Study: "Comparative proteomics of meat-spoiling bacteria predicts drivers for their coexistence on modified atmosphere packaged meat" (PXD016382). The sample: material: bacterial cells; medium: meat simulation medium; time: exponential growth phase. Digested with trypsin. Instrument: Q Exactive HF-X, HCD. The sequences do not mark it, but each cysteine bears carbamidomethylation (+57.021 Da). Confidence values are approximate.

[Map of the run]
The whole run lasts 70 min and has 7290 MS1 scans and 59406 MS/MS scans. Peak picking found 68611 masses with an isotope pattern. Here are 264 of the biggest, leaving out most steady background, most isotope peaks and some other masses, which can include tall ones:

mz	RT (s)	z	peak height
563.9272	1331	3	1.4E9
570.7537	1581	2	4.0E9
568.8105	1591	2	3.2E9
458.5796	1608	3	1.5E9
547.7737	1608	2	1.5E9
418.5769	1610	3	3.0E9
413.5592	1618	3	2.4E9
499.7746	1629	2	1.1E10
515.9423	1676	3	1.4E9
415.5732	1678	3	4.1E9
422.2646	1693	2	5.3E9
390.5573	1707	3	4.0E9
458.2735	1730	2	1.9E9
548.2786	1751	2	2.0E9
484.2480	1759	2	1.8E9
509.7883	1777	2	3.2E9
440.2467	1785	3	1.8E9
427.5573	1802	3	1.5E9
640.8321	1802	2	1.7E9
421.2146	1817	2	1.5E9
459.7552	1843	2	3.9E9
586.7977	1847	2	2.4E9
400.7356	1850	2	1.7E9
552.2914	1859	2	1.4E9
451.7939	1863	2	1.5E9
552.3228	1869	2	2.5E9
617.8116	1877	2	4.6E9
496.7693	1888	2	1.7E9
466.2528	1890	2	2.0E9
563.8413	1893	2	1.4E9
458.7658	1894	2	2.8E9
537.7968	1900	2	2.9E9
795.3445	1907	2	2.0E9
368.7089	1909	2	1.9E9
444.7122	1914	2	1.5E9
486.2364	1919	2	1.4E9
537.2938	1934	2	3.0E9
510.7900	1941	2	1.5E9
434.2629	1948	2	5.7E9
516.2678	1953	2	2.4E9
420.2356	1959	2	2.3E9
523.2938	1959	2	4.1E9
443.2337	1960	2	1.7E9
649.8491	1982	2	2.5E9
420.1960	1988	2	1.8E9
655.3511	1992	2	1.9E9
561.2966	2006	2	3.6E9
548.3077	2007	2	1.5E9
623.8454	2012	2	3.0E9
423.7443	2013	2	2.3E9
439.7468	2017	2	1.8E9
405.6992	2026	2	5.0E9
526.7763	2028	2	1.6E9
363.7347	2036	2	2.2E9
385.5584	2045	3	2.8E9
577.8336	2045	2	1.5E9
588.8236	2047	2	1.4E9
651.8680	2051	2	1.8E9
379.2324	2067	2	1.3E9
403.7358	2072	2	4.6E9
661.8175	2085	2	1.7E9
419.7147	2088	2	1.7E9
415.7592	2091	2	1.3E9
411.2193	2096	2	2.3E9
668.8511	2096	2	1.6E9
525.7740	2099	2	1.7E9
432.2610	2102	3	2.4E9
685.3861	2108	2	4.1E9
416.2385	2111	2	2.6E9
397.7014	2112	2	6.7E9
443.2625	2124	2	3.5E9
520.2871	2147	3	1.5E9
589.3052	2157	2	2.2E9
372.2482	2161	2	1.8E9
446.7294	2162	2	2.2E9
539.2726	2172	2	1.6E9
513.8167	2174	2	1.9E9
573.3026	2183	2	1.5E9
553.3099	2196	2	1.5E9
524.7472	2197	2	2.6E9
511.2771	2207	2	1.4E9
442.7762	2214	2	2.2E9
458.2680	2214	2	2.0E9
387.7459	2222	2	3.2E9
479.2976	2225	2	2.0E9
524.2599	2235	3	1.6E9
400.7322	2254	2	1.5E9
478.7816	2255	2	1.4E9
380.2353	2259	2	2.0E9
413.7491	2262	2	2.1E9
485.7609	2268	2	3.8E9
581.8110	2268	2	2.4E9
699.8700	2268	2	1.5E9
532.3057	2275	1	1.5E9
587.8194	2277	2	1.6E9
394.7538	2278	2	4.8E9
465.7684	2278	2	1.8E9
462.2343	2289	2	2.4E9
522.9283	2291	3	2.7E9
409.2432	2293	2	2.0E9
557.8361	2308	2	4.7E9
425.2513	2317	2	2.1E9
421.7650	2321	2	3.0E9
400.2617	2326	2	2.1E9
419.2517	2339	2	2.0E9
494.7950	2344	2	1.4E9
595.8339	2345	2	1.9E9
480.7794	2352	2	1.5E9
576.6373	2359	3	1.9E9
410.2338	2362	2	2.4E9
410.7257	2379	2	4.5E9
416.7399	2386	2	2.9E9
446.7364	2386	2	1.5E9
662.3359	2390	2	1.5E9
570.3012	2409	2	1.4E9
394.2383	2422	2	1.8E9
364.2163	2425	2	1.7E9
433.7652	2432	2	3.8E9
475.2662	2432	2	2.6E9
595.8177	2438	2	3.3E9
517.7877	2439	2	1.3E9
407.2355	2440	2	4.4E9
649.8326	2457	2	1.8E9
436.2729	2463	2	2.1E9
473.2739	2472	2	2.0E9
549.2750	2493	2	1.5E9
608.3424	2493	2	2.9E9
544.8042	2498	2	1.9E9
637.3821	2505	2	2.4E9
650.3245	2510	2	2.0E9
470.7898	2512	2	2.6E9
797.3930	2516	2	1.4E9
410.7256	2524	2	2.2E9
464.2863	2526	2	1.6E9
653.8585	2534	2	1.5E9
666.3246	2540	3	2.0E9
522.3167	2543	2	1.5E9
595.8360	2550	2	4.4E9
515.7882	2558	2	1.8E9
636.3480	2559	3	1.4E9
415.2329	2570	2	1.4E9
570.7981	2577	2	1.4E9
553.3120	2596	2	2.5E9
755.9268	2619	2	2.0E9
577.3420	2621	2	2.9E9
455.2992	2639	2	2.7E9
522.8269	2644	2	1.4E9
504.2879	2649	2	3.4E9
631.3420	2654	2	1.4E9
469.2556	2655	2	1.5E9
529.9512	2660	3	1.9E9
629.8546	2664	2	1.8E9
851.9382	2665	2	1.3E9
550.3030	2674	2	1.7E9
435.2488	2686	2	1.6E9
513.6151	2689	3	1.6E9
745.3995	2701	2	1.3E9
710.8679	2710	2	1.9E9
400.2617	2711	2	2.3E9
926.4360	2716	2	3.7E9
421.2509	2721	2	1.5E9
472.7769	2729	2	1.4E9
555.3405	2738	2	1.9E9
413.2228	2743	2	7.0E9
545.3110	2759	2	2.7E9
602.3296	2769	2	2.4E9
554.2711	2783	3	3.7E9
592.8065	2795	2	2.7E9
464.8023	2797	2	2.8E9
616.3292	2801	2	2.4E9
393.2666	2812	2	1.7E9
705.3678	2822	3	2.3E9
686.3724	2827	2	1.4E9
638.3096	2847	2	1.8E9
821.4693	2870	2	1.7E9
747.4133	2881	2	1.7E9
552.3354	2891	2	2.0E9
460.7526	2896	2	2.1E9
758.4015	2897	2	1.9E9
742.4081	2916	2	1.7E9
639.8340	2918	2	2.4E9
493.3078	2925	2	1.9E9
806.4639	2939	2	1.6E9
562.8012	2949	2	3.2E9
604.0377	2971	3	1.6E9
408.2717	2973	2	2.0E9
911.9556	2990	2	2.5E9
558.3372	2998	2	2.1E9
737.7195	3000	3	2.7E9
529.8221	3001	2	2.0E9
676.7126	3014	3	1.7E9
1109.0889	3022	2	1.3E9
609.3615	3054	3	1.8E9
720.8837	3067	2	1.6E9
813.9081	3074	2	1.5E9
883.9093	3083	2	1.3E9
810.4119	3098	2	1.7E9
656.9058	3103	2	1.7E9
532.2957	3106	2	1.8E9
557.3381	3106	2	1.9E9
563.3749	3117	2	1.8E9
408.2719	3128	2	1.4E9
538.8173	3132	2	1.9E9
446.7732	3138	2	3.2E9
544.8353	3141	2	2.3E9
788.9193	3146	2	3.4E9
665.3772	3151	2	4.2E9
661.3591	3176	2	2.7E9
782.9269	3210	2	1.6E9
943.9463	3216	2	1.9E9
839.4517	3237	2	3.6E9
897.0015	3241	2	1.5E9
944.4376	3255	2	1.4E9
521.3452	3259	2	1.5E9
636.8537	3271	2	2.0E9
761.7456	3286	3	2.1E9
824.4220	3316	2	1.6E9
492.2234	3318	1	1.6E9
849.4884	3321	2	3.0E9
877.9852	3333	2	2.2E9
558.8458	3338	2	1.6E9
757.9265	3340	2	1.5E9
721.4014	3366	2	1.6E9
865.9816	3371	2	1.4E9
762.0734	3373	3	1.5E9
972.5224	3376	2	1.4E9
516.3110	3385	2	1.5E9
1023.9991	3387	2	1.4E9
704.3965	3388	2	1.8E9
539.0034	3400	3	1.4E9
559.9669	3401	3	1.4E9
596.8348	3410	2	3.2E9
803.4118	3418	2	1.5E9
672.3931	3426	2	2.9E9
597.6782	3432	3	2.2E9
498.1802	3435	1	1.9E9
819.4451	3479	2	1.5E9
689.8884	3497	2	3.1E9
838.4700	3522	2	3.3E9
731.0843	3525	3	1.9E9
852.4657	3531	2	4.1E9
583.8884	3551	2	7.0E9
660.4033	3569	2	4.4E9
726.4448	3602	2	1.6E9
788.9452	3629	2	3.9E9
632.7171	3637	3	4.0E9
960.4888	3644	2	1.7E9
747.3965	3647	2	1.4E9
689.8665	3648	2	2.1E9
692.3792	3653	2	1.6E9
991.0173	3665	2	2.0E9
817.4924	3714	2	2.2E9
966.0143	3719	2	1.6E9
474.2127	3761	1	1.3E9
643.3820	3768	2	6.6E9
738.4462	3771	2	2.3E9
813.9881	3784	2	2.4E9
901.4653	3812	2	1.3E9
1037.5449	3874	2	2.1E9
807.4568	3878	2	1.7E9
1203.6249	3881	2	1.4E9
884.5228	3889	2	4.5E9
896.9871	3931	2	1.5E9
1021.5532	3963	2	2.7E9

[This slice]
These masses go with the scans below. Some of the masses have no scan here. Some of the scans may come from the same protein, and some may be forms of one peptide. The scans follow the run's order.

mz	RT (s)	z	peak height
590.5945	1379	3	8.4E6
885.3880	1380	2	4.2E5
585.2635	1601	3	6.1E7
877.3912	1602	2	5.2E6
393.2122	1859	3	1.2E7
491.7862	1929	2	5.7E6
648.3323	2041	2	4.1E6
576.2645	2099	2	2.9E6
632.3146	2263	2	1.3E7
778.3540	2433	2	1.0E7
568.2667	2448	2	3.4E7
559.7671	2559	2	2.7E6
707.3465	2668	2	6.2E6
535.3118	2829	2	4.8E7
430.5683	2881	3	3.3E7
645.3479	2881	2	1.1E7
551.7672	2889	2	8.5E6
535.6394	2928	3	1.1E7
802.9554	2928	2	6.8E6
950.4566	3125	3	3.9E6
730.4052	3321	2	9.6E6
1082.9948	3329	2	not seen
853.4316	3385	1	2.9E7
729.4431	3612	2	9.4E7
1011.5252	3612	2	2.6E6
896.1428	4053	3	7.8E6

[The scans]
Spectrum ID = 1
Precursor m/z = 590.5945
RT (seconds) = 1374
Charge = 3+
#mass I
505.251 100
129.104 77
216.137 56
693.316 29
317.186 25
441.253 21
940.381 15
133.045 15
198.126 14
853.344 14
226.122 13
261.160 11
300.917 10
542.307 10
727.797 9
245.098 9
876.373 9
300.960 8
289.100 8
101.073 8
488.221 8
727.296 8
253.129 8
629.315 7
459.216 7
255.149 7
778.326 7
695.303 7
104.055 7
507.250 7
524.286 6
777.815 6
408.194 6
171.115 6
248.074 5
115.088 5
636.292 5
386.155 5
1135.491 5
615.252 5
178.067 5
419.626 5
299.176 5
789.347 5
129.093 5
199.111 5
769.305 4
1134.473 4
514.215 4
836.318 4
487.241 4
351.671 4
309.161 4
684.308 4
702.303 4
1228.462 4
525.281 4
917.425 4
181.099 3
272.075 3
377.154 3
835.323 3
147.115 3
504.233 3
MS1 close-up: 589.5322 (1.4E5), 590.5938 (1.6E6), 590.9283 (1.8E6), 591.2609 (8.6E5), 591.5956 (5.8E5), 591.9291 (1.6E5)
Candidate: SKTPQCQSCGMPM(ox)NK (firm)
Assignments:
- 505.251: y(4)
- 129.104: y(1)-H2O
- 216.137: b(2)
- 693.316: y(6)
- 317.186: b(3)
- 441.253: y(4)-CH4SO
- 940.381: y(8)
- 133.045: immonium C(cam)
- 198.126: b(2)-H2O
- 853.344: y(7)
- 226.122: int PQ
- 261.160: y(2)
- 542.307: b(5)
- 727.797: y(12)^2 M+1
- 245.098: int PM(ox)
- 289.100: int QC
- 101.073: immonium Q
- 488.221: y(4)-NH3
- 727.296: y(12)^2
- 253.129: y(4)^2
- 629.315: y(6)-CH4SO
- 459.216: b(8)^2
- 104.055: immonium M
- 524.286: b(5)-H2O
- 777.815: y(13)^2
- 408.194: y(3)
- 248.074: int SC
- 636.292: y(5)
- 386.155: int PQC
- 299.176: b(3)-H2O
- 789.347: y(7)-CH4SO
- 199.111: b(2)-NH3
- 769.305: y(13)-NH3^2
- 1134.473: b(10)
- 514.215: int PQCQ
- 836.318: y(7)-NH3
- 487.241: y(4)-H2O
- 351.671: b(6)^2
- 1228.462: y(10)
- 525.281: b(5)-NH3
- 917.425: b(8)
- 147.115: y(1)

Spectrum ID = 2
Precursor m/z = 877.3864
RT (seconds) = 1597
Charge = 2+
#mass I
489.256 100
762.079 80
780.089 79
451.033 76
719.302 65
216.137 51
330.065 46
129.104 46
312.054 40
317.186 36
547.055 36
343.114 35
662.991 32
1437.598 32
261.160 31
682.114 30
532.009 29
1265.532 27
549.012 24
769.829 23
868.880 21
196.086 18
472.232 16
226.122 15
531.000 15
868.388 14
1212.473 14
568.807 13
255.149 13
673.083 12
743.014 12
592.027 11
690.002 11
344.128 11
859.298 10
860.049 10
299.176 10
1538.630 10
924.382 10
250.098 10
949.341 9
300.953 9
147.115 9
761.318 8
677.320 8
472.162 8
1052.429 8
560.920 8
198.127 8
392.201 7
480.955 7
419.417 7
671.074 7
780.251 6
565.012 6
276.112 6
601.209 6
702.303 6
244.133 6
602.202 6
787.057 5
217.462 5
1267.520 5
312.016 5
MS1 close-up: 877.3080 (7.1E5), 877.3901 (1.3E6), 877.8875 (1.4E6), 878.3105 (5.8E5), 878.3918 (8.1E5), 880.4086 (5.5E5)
Relative to scan 1, this peptide measures about 16.00 Da lighter. Shared peaks include scan 1's b(2), b(3), y(1) and y(2). Moved by the same mass: scan 1's y(3) to 392.201, y(4) to 489.256, y(6) to 677.320, y(8) to 924.382, y(10) to 1212.473.
Candidate: SKTPQCQSCGMPMNK (good)
Assignments:
- 489.256: y(4)
- 719.302: y(12)^2
- 216.137: b(2)
- 129.104: y(1)-H2O
- 317.186: b(3)
- 1437.598: y(12)
- 261.160: y(2)
- 1265.532: b(11)
- 769.829: y(13)^2
- 868.880: prec-NH3^2
- 472.232: y(4)-NH3
- 868.388: prec-H2O^2
- 1212.473: y(10)
- 299.176: b(3)-H2O
- 1538.630: y(13)
- 924.382: y(8)
- 147.115: y(1)
- 761.318: y(13)-NH3^2
- 677.320: y(6)
- 198.127: b(2)-H2O
- 392.201: y(3)
- 244.133: y(2)-NH3

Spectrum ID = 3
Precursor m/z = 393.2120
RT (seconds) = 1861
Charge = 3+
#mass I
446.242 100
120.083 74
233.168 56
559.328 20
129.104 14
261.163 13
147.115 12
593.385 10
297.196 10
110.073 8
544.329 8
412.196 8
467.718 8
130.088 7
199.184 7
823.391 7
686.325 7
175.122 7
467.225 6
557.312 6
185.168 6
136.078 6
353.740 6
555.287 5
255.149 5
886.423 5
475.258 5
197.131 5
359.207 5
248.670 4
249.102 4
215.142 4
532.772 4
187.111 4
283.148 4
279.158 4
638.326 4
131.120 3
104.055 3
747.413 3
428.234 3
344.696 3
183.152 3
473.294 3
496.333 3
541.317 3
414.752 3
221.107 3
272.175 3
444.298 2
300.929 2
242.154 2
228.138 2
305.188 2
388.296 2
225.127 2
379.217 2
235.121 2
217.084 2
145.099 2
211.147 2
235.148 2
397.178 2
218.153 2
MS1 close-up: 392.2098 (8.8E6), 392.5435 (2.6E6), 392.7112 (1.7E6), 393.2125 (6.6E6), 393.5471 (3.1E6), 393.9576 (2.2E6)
Candidate: ILQHMSYSAK (firm)
Assignments:
- 129.104: y(1)-H2O
- 147.115: y(1)
- 110.073: immonium H
- 412.196: y(7)^2
- 467.718: y(8)-NH3^2
- 130.088: y(1)-NH3
- 199.184: a(2)
- 823.391: y(7)
- 686.325: y(6)
- 467.225: y(8)-H2O^2
- 136.078: immonium Y
- 555.287: y(5)
- 532.772: y(9)^2
- 104.055: immonium M
- 305.188: y(3)
- 218.153: y(2)

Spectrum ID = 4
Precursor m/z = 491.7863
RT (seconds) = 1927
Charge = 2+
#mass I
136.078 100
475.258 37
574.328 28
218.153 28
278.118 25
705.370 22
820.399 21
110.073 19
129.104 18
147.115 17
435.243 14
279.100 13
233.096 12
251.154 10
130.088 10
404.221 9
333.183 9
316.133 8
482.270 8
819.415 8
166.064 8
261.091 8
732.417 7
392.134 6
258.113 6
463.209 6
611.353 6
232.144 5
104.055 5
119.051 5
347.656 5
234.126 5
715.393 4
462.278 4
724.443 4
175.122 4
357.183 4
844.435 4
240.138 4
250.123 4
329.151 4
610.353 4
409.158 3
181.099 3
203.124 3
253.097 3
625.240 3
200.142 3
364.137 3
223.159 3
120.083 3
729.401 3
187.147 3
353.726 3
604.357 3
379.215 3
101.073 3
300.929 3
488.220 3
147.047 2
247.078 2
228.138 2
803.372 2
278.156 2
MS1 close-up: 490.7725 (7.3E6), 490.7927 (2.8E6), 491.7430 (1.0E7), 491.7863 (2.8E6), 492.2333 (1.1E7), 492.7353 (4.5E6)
Candidate: IHQVLNMK (firm)
Assignments:
- 110.073: immonium H
- 129.104: y(1)-H2O
- 147.115: y(1)
- 435.243: y(7)^2
- 251.154: b(2)
- 130.088: y(1)-NH3
- 732.417: y(6)
- 104.055: immonium M
- 715.393: y(6)-NH3
- 223.159: a(2)
- 604.357: y(5)
- 379.215: b(3)
- 101.073: immonium Q
- 278.156: y(2)
Probable second peptide in the scan: YNMVAADAK (2+, m/z 491.74): y(2) 218.153, b(2) 278.118, y(3) 333.183, y(4) 404.221, b(3) 409.158, y(5) 475.258, y(6) 574.328, y(7) 705.370, y(8) 819.415

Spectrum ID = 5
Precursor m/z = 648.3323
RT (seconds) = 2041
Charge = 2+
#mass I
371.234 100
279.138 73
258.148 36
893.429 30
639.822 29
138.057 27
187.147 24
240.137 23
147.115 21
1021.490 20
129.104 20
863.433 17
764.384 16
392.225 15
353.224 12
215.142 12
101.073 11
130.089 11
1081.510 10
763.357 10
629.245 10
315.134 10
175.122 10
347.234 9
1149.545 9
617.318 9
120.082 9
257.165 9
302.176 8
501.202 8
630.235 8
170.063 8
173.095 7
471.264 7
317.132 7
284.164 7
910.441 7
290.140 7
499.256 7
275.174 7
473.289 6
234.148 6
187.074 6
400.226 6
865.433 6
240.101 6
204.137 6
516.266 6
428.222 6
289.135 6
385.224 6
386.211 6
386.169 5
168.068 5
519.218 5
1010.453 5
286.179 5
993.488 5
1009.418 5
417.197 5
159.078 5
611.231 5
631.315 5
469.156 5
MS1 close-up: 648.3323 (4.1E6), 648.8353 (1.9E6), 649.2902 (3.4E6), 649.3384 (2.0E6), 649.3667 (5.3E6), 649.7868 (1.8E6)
Candidate: RMEVTFEQQK (firm)
Assignments:
- 258.148: y(2)-NH3
- 893.429: b(7)
- 639.822: prec-NH3^2
- 147.115: y(1)
- 1021.490: b(8)
- 129.104: y(1)-H2O
- 764.384: b(6)
- 101.073: immonium Q
- 130.089: y(1)-NH3
- 1149.545: b(9)
- 617.318: b(5)
- 120.082: immonium F
- 257.165: y(2)-H2O
- 275.174: y(2)
- 865.433: a(7)
- 516.266: b(4)
- 385.224: y(3)-H2O
- 386.211: y(3)-NH3
- 386.169: int EQQ
- 993.488: a(8)
- 417.197: b(3)

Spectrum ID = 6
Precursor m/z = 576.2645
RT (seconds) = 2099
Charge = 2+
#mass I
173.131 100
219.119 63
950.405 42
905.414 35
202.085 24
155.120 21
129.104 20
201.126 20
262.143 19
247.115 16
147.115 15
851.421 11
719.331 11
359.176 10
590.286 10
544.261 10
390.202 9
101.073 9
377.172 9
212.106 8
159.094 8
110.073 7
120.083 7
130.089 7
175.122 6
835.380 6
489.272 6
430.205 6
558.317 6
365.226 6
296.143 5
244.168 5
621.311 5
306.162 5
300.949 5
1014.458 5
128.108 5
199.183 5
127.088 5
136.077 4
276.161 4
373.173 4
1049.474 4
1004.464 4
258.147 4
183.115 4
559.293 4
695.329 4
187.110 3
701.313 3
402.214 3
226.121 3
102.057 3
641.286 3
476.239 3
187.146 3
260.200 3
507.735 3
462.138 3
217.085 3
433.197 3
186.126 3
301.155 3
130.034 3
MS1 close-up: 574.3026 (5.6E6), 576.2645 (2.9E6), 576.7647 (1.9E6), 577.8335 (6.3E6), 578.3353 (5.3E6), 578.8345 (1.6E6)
Candidate: M(ox)VWENVDDK (firm)
Assignments:
- 219.119: a(2)
- 905.414: y(7)
- 129.104: y(1)-H2O
- 262.143: y(2)
- 247.115: b(2)
- 147.115: y(1)
- 719.331: y(6)
- 590.286: y(5)
- 544.261: prec-CH4SO^2
- 377.172: y(3)
- 159.094: immonium W
- 130.089: y(1)-NH3
- 183.115: b(2)-CH4SO
- 701.313: y(6)-H2O
- 102.057: immonium E
- 476.239: y(4)
- 433.197: b(3)

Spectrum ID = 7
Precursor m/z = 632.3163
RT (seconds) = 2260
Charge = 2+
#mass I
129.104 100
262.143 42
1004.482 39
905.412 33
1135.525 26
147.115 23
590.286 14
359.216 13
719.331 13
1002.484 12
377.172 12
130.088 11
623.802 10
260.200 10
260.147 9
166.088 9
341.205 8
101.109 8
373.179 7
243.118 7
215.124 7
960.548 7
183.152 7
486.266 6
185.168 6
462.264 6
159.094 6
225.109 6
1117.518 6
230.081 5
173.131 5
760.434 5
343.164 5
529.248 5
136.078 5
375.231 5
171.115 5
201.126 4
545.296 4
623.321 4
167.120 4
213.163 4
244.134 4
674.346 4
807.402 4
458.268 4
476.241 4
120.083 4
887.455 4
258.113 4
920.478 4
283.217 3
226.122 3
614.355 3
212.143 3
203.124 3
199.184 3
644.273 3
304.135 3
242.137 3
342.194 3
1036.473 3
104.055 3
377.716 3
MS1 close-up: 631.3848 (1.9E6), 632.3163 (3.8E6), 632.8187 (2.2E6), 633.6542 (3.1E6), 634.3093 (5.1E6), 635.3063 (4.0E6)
Compared with scan 6, the neutral mass is about 112.10 Da heavier. Recurring here: scan 6's y(1), y(2), y(3), y(4), y(5), y(6) and y(7). Shifted by that mass: that scan's b(2) to 359.216 (b(3) here), b(3) to 545.296 (b(4) here).
Candidate: KMVWENVDDK (firm)
Assignments:
- 129.104: y(1)-H2O
- 262.143: y(2)
- 1004.482: y(8)
- 905.412: y(7)
- 1135.525: y(9)
- 147.115: y(1)
- 590.286: y(5)
- 359.216: b(3)
- 719.331: y(6)
- 1002.484: b(8)
- 377.172: y(3)
- 130.088: y(1)-NH3
- 623.802: prec-NH3^2
- 260.147: b(2)
- 341.205: b(3)-H2O
- 101.109: a(1)
- 243.118: b(2)-NH3
- 159.094: immonium W
- 1117.518: b(9)
- 343.164: int ENV
- 529.248: int VWEN
- 545.296: b(4)
- 244.134: y(2)-H2O
- 674.346: b(5)
- 476.241: y(4)
- 887.455: b(7)
- 242.137: b(2)-H2O
- 104.055: immonium M

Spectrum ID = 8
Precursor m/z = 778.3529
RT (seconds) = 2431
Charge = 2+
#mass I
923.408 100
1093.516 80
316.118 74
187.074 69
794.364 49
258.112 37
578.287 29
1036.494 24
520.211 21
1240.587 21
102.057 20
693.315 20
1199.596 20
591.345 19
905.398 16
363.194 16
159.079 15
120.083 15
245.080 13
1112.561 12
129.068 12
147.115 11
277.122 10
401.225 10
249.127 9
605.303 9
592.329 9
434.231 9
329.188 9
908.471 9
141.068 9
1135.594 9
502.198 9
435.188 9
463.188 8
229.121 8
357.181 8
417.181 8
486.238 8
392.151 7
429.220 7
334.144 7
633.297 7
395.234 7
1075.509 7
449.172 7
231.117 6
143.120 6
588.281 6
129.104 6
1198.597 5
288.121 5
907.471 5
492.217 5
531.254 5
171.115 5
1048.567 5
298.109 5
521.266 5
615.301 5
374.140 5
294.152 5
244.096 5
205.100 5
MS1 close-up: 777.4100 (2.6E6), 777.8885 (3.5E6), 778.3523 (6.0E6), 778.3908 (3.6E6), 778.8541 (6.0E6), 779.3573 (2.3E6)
Candidate: ADEFGIETDGSASEK (firm)
Assignments:
- 923.408: y(9)
- 1093.516: y(11)
- 316.118: b(3)
- 187.074: b(2)
- 794.364: y(8)
- 578.287: y(6)
- 1036.494: y(10)
- 520.211: b(5)
- 1240.587: y(12)
- 102.057: immonium E
- 693.315: y(7)
- 905.398: y(9)-H2O
- 363.194: y(3)
- 159.079: a(2)
- 120.083: immonium F
- 245.080: int DE
- 147.115: y(1)
- 277.122: int EF
- 249.127: int EF-CO
- 605.303: a(6)
- 434.231: y(4)
- 502.198: b(5)-H2O
- 463.188: b(4)
- 392.151: int DEF
- 334.144: int EFG
- 633.297: b(6)
- 1075.509: y(11)-H2O
- 449.172: int DEFG
- 143.120: int GI-CO
- 129.104: y(1)-H2O
- 288.121: a(3)
- 492.217: a(5)
- 171.115: int GI
- 298.109: b(3)-H2O
- 521.266: y(5)
- 374.140: int DEF-H2O
- 205.100: int FG
Probable second peptide in the scan: AGEVSGFTTNPSLM(ox)K (2+, m/z 777.89): b(2) 129.068, b(3) 258.112, y(2) 294.152, b(4) 357.181, y(8) 907.471, y(11) 1198.597

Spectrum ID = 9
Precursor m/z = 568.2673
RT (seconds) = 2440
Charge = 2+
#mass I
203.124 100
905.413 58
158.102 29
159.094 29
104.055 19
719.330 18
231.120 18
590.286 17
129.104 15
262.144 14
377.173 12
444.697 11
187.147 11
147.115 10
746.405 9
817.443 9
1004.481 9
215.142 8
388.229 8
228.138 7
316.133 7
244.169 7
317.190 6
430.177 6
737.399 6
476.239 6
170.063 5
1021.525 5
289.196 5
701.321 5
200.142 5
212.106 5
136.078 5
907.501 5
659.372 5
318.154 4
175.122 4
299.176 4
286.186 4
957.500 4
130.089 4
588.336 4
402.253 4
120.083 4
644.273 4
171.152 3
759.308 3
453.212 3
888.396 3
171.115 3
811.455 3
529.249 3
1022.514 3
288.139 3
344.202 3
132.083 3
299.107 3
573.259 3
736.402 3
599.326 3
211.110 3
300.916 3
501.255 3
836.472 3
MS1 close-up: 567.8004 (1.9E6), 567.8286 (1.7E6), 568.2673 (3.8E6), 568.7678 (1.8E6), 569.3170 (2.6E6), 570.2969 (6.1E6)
Compared with scan 6, this peptide measures about 15.99 Da lighter. Shared peaks include scan 6's y(1), y(2), y(3), y(4), y(5), y(6) and y(7). Shifted by that mass: that scan's b(2) to 231.120.
Candidate: MVWENVDDK (firm)
Assignments:
- 203.124: a(2)
- 905.413: y(7)
- 159.094: immonium W
- 104.055: immonium M
- 719.330: y(6)
- 231.120: b(2)
- 590.286: y(5)
- 129.104: y(1)-H2O
- 262.144: y(2)
- 377.173: y(3)
- 444.697: y(7)-NH3^2
- 147.115: y(1)
- 1004.481: y(8)
- 316.133: int WE
- 430.177: int WEN
- 476.239: y(4)
- 701.321: y(6)-H2O
- 130.089: y(1)-NH3
- 453.212: y(7)^2
- 529.249: int VWEN
- 288.139: int WE-CO
- 573.259: y(5)-NH3

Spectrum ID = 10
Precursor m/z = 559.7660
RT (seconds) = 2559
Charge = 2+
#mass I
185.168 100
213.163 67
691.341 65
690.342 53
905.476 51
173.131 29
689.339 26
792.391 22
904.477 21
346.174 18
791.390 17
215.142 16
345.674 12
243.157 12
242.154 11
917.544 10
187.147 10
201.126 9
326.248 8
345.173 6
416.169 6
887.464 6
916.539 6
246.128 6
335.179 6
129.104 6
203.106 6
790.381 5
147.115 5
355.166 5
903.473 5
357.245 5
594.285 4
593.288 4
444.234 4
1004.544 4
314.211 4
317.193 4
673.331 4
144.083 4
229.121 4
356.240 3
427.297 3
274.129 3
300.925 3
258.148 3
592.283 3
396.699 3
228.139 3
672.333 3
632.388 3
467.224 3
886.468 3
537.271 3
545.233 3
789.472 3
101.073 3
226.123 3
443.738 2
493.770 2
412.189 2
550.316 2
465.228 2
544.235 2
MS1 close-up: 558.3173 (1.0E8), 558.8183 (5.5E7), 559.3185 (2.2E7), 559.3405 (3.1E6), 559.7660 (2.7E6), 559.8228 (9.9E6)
Candidate: CLMLGYSM(ox)K (fair); else CLM(ox)LGYSMK (speculative)
The peaks do not settle the modification site.
Assignments for the first candidate:
- 246.128: a(2)
- 147.115: y(1)
- 537.271: y(5)-CH4SO
- 544.235: y(4)

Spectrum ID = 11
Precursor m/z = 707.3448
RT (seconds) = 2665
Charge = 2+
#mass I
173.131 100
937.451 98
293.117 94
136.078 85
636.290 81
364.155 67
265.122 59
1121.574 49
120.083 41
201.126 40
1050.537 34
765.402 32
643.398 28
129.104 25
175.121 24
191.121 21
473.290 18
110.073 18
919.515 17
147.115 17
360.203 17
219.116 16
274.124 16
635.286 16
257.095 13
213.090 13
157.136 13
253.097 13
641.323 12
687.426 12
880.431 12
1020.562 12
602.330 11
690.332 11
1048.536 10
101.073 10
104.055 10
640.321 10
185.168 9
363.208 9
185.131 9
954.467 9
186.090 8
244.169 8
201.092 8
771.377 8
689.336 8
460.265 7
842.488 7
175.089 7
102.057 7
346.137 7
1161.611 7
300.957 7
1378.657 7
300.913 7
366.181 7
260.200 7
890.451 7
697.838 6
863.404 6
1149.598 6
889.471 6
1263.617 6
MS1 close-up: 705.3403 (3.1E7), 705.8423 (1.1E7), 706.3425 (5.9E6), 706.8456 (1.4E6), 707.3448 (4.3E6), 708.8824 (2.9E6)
Candidate: YEALGDYEIGQR (firm)
Assignments:
- 937.451: y(8)
- 293.117: b(2)
- 136.078: immonium Y
- 364.155: b(3)
- 265.122: a(2)
- 1121.574: y(10)
- 1050.537: y(9)
- 765.402: y(6)
- 175.121: y(1)
- 473.290: y(4)
- 360.203: y(3)
- 157.136: int AL-CO
- 880.431: y(7)
- 602.330: y(5)
- 101.073: immonium Q
- 185.131: int AL
- 186.090: int GQ
- 102.057: immonium E
- 863.404: y(7)-NH3

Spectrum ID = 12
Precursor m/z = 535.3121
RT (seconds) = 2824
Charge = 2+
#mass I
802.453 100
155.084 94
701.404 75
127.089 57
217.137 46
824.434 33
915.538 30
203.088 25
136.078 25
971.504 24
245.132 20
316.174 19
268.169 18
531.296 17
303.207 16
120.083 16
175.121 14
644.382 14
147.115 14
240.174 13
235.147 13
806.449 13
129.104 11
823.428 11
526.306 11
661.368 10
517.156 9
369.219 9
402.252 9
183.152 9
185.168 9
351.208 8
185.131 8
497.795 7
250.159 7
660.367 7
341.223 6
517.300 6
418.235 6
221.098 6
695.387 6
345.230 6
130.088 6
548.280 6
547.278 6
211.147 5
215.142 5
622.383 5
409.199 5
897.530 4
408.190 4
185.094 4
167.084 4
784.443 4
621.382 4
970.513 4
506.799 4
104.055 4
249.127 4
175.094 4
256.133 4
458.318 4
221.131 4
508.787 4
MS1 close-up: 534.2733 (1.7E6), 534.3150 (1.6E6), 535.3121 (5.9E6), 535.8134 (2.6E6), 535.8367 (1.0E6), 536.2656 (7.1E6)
Candidate: GPLTGLENIR (firm)
Assignments:
- 802.453: y(7)
- 155.084: b(2)
- 701.404: y(6)
- 127.089: a(2)
- 915.538: y(8)
- 268.169: b(3)
- 531.296: y(4)
- 175.121: y(1)
- 644.382: y(5)
- 240.174: a(3)
- 526.306: prec-H2O^2
- 369.219: b(4)
- 402.252: y(3)
- 183.152: int PL-CO
- 351.208: b(4)-H2O
- 497.795: y(9)-H2O^2
- 250.159: b(3)-H2O
- 341.223: a(4)
- 211.147: int PL
- 215.142: int LT
- 897.530: y(8)-H2O
- 784.443: y(7)-H2O
- 506.799: y(9)^2

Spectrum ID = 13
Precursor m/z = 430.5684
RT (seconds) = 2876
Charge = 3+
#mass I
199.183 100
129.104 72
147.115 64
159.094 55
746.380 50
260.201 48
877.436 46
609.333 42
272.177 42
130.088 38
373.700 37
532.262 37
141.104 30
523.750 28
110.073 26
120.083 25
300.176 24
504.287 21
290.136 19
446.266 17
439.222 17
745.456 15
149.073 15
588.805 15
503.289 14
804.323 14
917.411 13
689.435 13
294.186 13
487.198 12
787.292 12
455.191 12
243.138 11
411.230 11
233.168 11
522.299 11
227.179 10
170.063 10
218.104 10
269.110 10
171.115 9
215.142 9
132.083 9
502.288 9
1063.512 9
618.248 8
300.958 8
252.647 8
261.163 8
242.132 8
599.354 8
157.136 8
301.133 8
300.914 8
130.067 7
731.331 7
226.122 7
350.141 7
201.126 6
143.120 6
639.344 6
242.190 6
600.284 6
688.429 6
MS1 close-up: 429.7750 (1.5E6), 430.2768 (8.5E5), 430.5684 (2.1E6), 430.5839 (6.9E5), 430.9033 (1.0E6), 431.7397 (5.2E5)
Candidate: IIWMHYGELK (firm)
Assignments:
- 199.183: a(2)
- 129.104: y(1)-H2O
- 147.115: y(1)
- 159.094: immonium W
- 260.201: y(2)
- 877.436: y(7)
- 609.333: y(5)
- 272.177: int IW-CO
- 130.088: y(1)-NH3
- 373.700: y(6)^2
- 532.262: y(8)^2
- 523.750: y(8)-NH3^2
- 110.073: immonium H
- 300.176: int IW
- 446.266: y(4)
- 439.222: y(7)^2
- 588.805: y(9)^2
- 487.198: int HYGE
- 455.191: int WMH
- 243.138: int EL
- 227.179: b(2)
- 269.110: int MH
- 215.142: int EL-CO
- 1063.512: y(8)
- 301.133: int HY
- 350.141: int YGE
- 242.190: y(2)-H2O

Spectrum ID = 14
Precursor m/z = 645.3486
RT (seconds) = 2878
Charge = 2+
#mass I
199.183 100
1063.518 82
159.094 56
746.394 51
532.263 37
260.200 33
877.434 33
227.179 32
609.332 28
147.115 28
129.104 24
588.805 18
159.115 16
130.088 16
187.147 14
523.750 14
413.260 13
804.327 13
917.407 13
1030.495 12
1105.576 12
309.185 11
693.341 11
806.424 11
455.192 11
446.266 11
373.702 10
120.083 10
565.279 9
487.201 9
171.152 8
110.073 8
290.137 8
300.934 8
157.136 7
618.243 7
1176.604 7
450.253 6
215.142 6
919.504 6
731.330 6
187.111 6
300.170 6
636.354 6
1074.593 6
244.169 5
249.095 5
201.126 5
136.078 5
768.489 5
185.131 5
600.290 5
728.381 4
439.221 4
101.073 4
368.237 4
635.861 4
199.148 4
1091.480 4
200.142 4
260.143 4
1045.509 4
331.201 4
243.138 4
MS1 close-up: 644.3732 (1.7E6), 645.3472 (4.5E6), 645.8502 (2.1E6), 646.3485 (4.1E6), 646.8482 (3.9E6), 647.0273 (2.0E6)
The same neutral mass as scan 13, at another charge and at about the same time. Recurring here: scan 13's y(4), y(5), y(6)^2, y(7), y(7)^2, y(8), y(8)^2 and y(9)^2.
Candidate: IIWMHYGELK (firm)
Assignments:
- 199.183: a(2)
- 1063.518: y(8)
- 159.094: immonium W
- 746.394: y(6)
- 532.263: y(8)^2
- 260.200: y(2)
- 877.434: y(7)
- 227.179: b(2)
- 609.332: y(5)
- 147.115: y(1)
- 129.104: y(1)-H2O
- 588.805: y(9)^2
- 130.088: y(1)-NH3
- 523.750: y(8)-NH3^2
- 413.260: b(3)
- 1030.495: b(8)
- 455.192: int WMH
- 446.266: y(4)
- 373.702: y(6)^2
- 487.201: int HYGE
- 110.073: immonium H
- 1176.604: y(9)
- 215.142: int EL-CO
- 136.078: immonium Y
- 728.381: y(6)-H2O
- 439.221: y(7)^2
- 1045.509: y(8)-H2O
- 243.138: int EL

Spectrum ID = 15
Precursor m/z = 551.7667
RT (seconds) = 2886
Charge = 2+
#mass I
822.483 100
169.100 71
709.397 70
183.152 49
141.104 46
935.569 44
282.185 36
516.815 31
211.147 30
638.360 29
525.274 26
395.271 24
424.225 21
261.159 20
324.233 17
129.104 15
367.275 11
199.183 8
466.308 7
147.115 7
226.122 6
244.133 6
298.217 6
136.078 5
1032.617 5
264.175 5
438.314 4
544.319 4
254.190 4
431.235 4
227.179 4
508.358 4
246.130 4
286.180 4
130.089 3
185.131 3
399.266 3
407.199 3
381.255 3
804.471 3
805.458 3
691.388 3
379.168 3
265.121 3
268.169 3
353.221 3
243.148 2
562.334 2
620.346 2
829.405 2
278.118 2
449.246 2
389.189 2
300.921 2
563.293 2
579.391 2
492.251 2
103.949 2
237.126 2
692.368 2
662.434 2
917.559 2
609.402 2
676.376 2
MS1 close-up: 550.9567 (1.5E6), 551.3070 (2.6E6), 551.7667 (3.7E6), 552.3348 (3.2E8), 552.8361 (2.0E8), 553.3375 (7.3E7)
Candidate: CLMLGYSMK (good)
Assignments:
- 147.115: y(1)
- 136.078: immonium Y
- 246.130: a(2)
- 130.089: y(1)-NH3
- 829.405: y(7)

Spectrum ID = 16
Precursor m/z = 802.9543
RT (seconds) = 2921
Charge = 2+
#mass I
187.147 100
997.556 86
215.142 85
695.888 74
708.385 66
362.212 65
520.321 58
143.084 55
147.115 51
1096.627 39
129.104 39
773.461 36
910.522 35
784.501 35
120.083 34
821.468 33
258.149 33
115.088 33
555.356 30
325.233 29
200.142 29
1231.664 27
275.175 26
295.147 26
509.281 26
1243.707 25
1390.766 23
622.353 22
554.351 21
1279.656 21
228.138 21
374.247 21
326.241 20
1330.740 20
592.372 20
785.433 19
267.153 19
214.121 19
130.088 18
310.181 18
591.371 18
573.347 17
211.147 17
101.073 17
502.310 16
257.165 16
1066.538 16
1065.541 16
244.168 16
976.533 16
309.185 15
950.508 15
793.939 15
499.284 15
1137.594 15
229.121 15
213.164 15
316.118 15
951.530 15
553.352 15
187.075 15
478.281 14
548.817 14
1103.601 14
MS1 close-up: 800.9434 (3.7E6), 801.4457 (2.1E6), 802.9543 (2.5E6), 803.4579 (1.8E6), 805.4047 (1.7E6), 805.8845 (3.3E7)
Candidate: TIFFVSHSLAQVQK (firm)
Assignments:
- 187.147: a(2)
- 997.556: y(9)
- 215.142: b(2)
- 695.888: y(12)^2
- 362.212: b(3)
- 147.115: y(1)
- 1096.627: y(10)
- 129.104: y(1)-H2O
- 773.461: y(7)
- 910.522: y(8)
- 120.083: immonium F
- 258.149: y(2)-NH3
- 200.142: int QV-CO
- 1231.664: b(11)
- 275.175: y(2)
- 295.147: int FF
- 509.281: b(4)
- 1243.707: y(11)
- 1390.766: y(12)
- 622.353: y(11)^2
- 228.138: int QV
- 374.247: y(3)
- 1330.740: b(12)
- 267.153: int FF-CO
- 130.088: y(1)-NH3
- 573.347: y(5)
- 101.073: immonium Q
- 502.310: y(4)
- 257.165: y(2)-H2O
- 499.284: y(9)^2
- 548.817: y(10)^2
- 1103.601: b(10)

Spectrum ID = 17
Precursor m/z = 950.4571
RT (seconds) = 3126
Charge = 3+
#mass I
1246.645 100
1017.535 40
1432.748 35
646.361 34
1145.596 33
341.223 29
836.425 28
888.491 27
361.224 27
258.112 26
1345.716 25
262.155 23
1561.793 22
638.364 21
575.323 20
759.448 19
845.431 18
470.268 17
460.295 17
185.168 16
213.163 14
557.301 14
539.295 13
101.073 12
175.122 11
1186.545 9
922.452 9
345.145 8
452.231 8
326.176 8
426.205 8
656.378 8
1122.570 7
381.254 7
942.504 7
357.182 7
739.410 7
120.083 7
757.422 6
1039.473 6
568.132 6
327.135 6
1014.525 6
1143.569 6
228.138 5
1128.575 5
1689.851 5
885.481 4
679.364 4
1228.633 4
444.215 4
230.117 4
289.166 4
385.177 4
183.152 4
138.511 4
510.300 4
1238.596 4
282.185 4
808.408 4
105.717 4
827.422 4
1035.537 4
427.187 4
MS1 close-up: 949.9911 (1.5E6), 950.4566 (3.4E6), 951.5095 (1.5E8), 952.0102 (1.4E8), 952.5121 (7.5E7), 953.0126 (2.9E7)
Candidate: SWHQVNATDFPIDSESLNENIYNR (good)
Assignments:
- 1017.535: y(8)-H2O
- 101.073: immonium Q
- 175.122: y(1)
- 1186.545: b(10)
- 922.452: y(7)
- 452.231: y(3)
- 1122.570: y(9)
- 120.083: immonium F
- 1039.473: b(9)
- 679.364: y(5)
- 289.166: y(2)
- 808.408: y(6)
- 1035.537: y(8)

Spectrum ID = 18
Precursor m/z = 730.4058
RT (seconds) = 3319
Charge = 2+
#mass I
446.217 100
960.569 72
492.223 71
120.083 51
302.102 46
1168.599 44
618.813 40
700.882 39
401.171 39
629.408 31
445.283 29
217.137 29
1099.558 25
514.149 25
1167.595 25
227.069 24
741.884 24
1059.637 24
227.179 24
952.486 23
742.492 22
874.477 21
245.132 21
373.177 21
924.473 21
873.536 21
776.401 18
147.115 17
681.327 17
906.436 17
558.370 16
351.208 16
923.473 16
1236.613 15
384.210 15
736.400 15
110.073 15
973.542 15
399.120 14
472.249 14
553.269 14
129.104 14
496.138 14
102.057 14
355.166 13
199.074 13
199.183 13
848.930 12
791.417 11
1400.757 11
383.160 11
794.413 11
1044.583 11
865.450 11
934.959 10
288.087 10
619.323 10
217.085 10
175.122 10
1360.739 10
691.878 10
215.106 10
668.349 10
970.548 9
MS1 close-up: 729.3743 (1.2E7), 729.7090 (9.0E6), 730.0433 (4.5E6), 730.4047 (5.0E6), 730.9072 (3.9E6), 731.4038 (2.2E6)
Candidate: VN(deam)GEVSMIAIGAGLK (firm)
Assignments:
- 960.569: y(10)
- 302.102: int N(deam)GE
- 401.171: b(4)
- 629.408: y(7)
- 445.283: y(5)
- 1059.637: y(11)
- 742.492: y(8)
- 373.177: a(4)
- 873.536: y(9)
- 147.115: y(1)
- 558.370: y(6)
- 129.104: y(1)-H2O
- 102.057: immonium E
- 383.160: b(4)-H2O
- 1360.739: y(14)
- 215.106: b(2)

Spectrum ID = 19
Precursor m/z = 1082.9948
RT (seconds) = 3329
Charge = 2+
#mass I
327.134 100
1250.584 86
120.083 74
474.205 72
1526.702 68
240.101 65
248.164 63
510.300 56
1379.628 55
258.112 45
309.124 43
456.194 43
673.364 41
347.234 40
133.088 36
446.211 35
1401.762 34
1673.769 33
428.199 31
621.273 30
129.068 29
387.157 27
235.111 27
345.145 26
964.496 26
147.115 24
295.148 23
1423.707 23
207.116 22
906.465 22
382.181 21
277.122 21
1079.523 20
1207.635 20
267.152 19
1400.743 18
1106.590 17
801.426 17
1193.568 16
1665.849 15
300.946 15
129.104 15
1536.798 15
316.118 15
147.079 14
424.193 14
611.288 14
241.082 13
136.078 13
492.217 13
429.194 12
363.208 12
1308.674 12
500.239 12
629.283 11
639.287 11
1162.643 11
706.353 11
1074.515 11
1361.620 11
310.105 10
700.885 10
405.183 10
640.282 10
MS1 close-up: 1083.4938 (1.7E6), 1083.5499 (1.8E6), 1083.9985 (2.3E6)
Candidate: EQSFFFEGNDYQYYVTK (firm)
Assignments:
- 327.134: b(3)-H2O
- 1250.584: y(10)
- 120.083: immonium F
- 474.205: b(4)-H2O
- 1526.702: y(12)
- 240.101: b(2)-H2O
- 248.164: y(2)
- 510.300: y(4)
- 1379.628: y(11)
- 258.112: b(2)
- 673.364: y(5)
- 347.234: y(3)
- 1673.769: y(13)
- 621.273: b(5)-H2O
- 235.111: int SF
- 345.145: b(3)
- 964.496: y(7)
- 147.115: y(1)
- 295.148: int FF
- 207.116: int SF-CO
- 382.181: int SFF
- 277.122: int FE
- 1079.523: y(8)
- 267.152: int FF-CO
- 801.426: y(6)
- 1193.568: y(9)
- 129.104: y(1)-H2O
- 424.193: int FFE
- 611.288: a(5)
- 241.082: b(2)-NH3
- 136.078: immonium Y
- 492.217: b(4)
- 639.287: b(5)
- 1361.620: y(11)-H2O

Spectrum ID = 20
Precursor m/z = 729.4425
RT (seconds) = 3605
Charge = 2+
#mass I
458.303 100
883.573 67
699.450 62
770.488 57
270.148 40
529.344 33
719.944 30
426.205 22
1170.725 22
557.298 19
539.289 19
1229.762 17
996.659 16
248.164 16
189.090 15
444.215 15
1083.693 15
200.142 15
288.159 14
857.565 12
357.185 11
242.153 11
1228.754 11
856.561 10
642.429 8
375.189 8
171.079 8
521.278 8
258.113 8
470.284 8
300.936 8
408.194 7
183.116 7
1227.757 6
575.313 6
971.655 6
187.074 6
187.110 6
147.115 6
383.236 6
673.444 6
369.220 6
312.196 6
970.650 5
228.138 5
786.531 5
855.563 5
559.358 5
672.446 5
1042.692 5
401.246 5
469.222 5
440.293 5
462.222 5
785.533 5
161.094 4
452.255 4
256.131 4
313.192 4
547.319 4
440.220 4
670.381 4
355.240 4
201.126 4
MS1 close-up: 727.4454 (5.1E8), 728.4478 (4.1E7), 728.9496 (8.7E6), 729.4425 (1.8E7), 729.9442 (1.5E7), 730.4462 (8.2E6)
Candidate: STVSSIIAGIAPLTK (firm)
Assignments:
- 458.303: y(4)
- 883.573: y(9)
- 699.450: y(7)
- 770.488: y(8)
- 270.148: b(3)-H2O
- 529.344: y(5)
- 1170.725: y(12)
- 557.298: b(6)-H2O
- 996.659: y(10)
- 248.164: y(2)
- 189.090: b(2)
- 444.215: b(5)-H2O
- 1083.693: y(11)
- 288.159: b(3)
- 357.185: b(4)-H2O
- 242.153: int IAG
- 642.429: y(6)
- 375.189: b(4)
- 171.079: b(2)-H2O
- 183.116: int TV-H2O
- 575.313: b(6)
- 187.110: int VS
- 147.115: y(1)
- 383.236: int APLT
- 312.196: int PLT
- 401.246: int SSII
- 440.293: y(4)-H2O
- 462.222: b(5)
- 161.094: a(2)
- 313.192: int AGIA
- 547.319: a(6)
- 670.381: b(7)-H2O
- 355.240: int IIAG
- 201.126: int TV

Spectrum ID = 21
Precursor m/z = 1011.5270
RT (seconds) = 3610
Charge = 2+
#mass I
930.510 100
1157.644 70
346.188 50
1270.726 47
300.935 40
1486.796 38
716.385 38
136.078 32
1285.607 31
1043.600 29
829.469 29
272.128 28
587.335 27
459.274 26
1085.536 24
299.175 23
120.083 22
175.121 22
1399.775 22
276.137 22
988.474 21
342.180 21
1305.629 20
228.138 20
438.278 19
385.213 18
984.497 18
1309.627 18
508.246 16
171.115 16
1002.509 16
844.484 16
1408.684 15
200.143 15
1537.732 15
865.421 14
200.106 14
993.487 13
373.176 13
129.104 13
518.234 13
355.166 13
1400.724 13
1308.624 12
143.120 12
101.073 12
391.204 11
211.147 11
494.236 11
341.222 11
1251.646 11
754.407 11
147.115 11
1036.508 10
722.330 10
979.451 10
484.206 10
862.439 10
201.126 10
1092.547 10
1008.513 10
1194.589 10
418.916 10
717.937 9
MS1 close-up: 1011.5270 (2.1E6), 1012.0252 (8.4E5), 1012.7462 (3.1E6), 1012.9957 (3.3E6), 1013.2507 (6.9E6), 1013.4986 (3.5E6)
Candidate: YSN(deam)GLSEINITLEQIGNR (good)
Assignments:
- 930.510: y(8)
- 1157.644: y(10)
- 346.188: y(3)
- 1270.726: y(11)
- 1486.796: y(13)
- 716.385: y(6)
- 136.078: immonium Y
- 1043.600: y(9)
- 829.469: y(7)
- 587.335: y(5)
- 459.274: y(4)
- 299.175: int QIG
- 175.121: y(1)
- 1399.775: y(12)
- 373.176: int SN(deam)GL
- 518.234: b(5)-H2O
- 101.073: immonium Q
- 341.222: int INI
- 979.451: b(9)

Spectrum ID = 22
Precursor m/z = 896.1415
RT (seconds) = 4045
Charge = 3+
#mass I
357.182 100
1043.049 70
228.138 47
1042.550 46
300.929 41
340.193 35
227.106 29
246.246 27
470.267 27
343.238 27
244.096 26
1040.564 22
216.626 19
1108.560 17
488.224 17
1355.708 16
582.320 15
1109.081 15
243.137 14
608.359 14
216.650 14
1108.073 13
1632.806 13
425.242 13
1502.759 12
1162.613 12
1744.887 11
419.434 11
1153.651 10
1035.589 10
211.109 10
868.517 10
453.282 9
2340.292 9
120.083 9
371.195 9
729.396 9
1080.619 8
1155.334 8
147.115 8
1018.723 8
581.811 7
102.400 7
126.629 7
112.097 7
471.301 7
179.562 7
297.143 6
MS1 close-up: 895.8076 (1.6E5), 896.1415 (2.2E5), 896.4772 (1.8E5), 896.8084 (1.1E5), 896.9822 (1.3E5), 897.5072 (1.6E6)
Candidate: INELMPEIIEFSDLGDFIHQPVK picked at isotope +2 (firm)
Assignments:
- 357.182: b(3)
- 1043.049: y(18)^2 M+1
- 228.138: b(2)
- 1042.550: y(18)^2
- 340.193: int PEI
- 227.106: int PE
- 470.267: b(4)
- 343.238: y(3)
- 244.096: int NE
- 1040.564: y(9)
- 488.224: int NELM
- 1355.708: y(12)
- 582.320: int PEIIE
- 243.137: int EL
- 608.359: y(5)
- 1108.073: y(19)^2
- 1153.651: y(10)
- 211.109: b(2)-NH3
- 868.517: y(7)
- 120.083: immonium F
- 729.396: int PEIIEF
- 147.115: y(1)
- 471.301: y(4)

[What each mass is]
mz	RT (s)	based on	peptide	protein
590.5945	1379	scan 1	SKTPQCQSCGMPM(ox)NK	Putative zinc ribbon domain-containing protein (A0A1D2L4Q4)
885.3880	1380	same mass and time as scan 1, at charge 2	SKTPQCQSCGMPM(ox)NK	Putative zinc ribbon domain-containing protein (A0A1D2L4Q4)
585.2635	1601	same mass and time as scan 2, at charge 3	SKTPQCQSCGMPMNK	Putative zinc ribbon domain-containing protein (A0A1D2L4Q4)
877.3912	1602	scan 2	SKTPQCQSCGMPMNK	Putative zinc ribbon domain-containing protein (A0A1D2L4Q4)
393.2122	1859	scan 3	ILQHMSYSAK	murJ
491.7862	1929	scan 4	IHQVLNMK	Signal transduction histidine-protein kinase ArlS (A0A1D2KQU3)
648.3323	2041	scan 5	RMEVTFEQQK	Signal transduction histidine-protein kinase ArlS (A0A1D2KQU3)
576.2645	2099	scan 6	M(ox)VWENVDDK	Teichoic acid ABC transporter ATP-binding protein (A0A1D2LZJ6)
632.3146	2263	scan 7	KMVWENVDDK	Teichoic acid ABC transporter ATP-binding protein (A0A1D2LZJ6)
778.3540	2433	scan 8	ADEFGIETDGSASEK	Putative zinc ribbon domain-containing protein (A0A1D2L4Q4)
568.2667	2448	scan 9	MVWENVDDK	Teichoic acid ABC transporter ATP-binding protein (A0A1D2LZJ6)
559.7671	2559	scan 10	CLMLGYSM(ox)K (site uncertain)	Teichoic acid ABC transporter ATP-binding protein (A0A1D2LZJ6)
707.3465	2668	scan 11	YEALGDYEIGQR	murJ
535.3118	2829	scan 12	GPLTGLENIR	Teichoic acid ABC transporter ATP-binding protein (A0A1D2LZJ6)
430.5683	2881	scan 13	IIWMHYGELK	Teichoic acid ABC transporter ATP-binding protein (A0A1D2LZJ6)
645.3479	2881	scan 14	IIWMHYGELK	Teichoic acid ABC transporter ATP-binding protein (A0A1D2LZJ6)
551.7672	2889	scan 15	CLMLGYSMK	Teichoic acid ABC transporter ATP-binding protein (A0A1D2LZJ6)
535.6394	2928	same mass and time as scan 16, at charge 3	TIFFVSHSLAQVQK	Teichoic acid ABC transporter ATP-binding protein (A0A1D2LZJ6)
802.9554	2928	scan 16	TIFFVSHSLAQVQK	Teichoic acid ABC transporter ATP-binding protein (A0A1D2LZJ6)
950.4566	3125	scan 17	SWHQVNATDFPIDSESLNENIYNR	Signal transduction histidine-protein kinase ArlS (A0A1D2KQU3)
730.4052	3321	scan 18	VN(deam)GEVSMIAIGAGLK	Teichoic acid ABC transporter ATP-binding protein (A0A1D2LZJ6)
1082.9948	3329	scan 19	EQSFFFEGNDYQYYVTK	Teichoic acid ABC transporter ATP-binding protein (A0A1D2LZJ6)
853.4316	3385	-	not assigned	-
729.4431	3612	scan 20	STVSSIIAGIAPLTK	Teichoic acid ABC transporter ATP-binding protein (A0A1D2LZJ6)
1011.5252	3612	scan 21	YSN(deam)GLSEINITLEQIGNR	Signal transduction histidine-protein kinase ArlS (A0A1D2KQU3)
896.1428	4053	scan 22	INELMPEIIEFSDLGDFIHQPVK picked at isotope +2	Teichoic acid ABC transporter ATP-binding protein (A0A1D2LZJ6)

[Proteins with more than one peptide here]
- Scans 1, 2 and 8: 2 peptides of Putative zinc ribbon domain-containing protein (BTBSAS_50074, A0A1D2L4Q4). These scans cover residues 2-31 of its 89 residues.
- Scans 3 and 11: 2 peptides of Lipid II flippase (murJ, A0A1D2LHK4). These scans cover residues 72-83 and 277-286 of its 543 residues.
- Scans 4, 5, 17 and 21: 4 peptides of Signal transduction histidine-protein kinase ArlS (BTBSAS_20221, A0A1D2KQU3). These scans cover residues 3-10, 68-91, 243-252 and 381-398 of its 491 residues.
- Scans 6, 7, 9, 10, 12, 13, 14, 15, 16, 18, 19, 20 and 22: 10 peptides of Teichoic acid ABC transporter ATP-binding protein (CNY62_01045, A0A1D2LZJ6). These scans cover residues 64-78, 83-107, 110-118, 120-142, 195-208, 213-222, 341-350 and 510-526 of its 534 residues.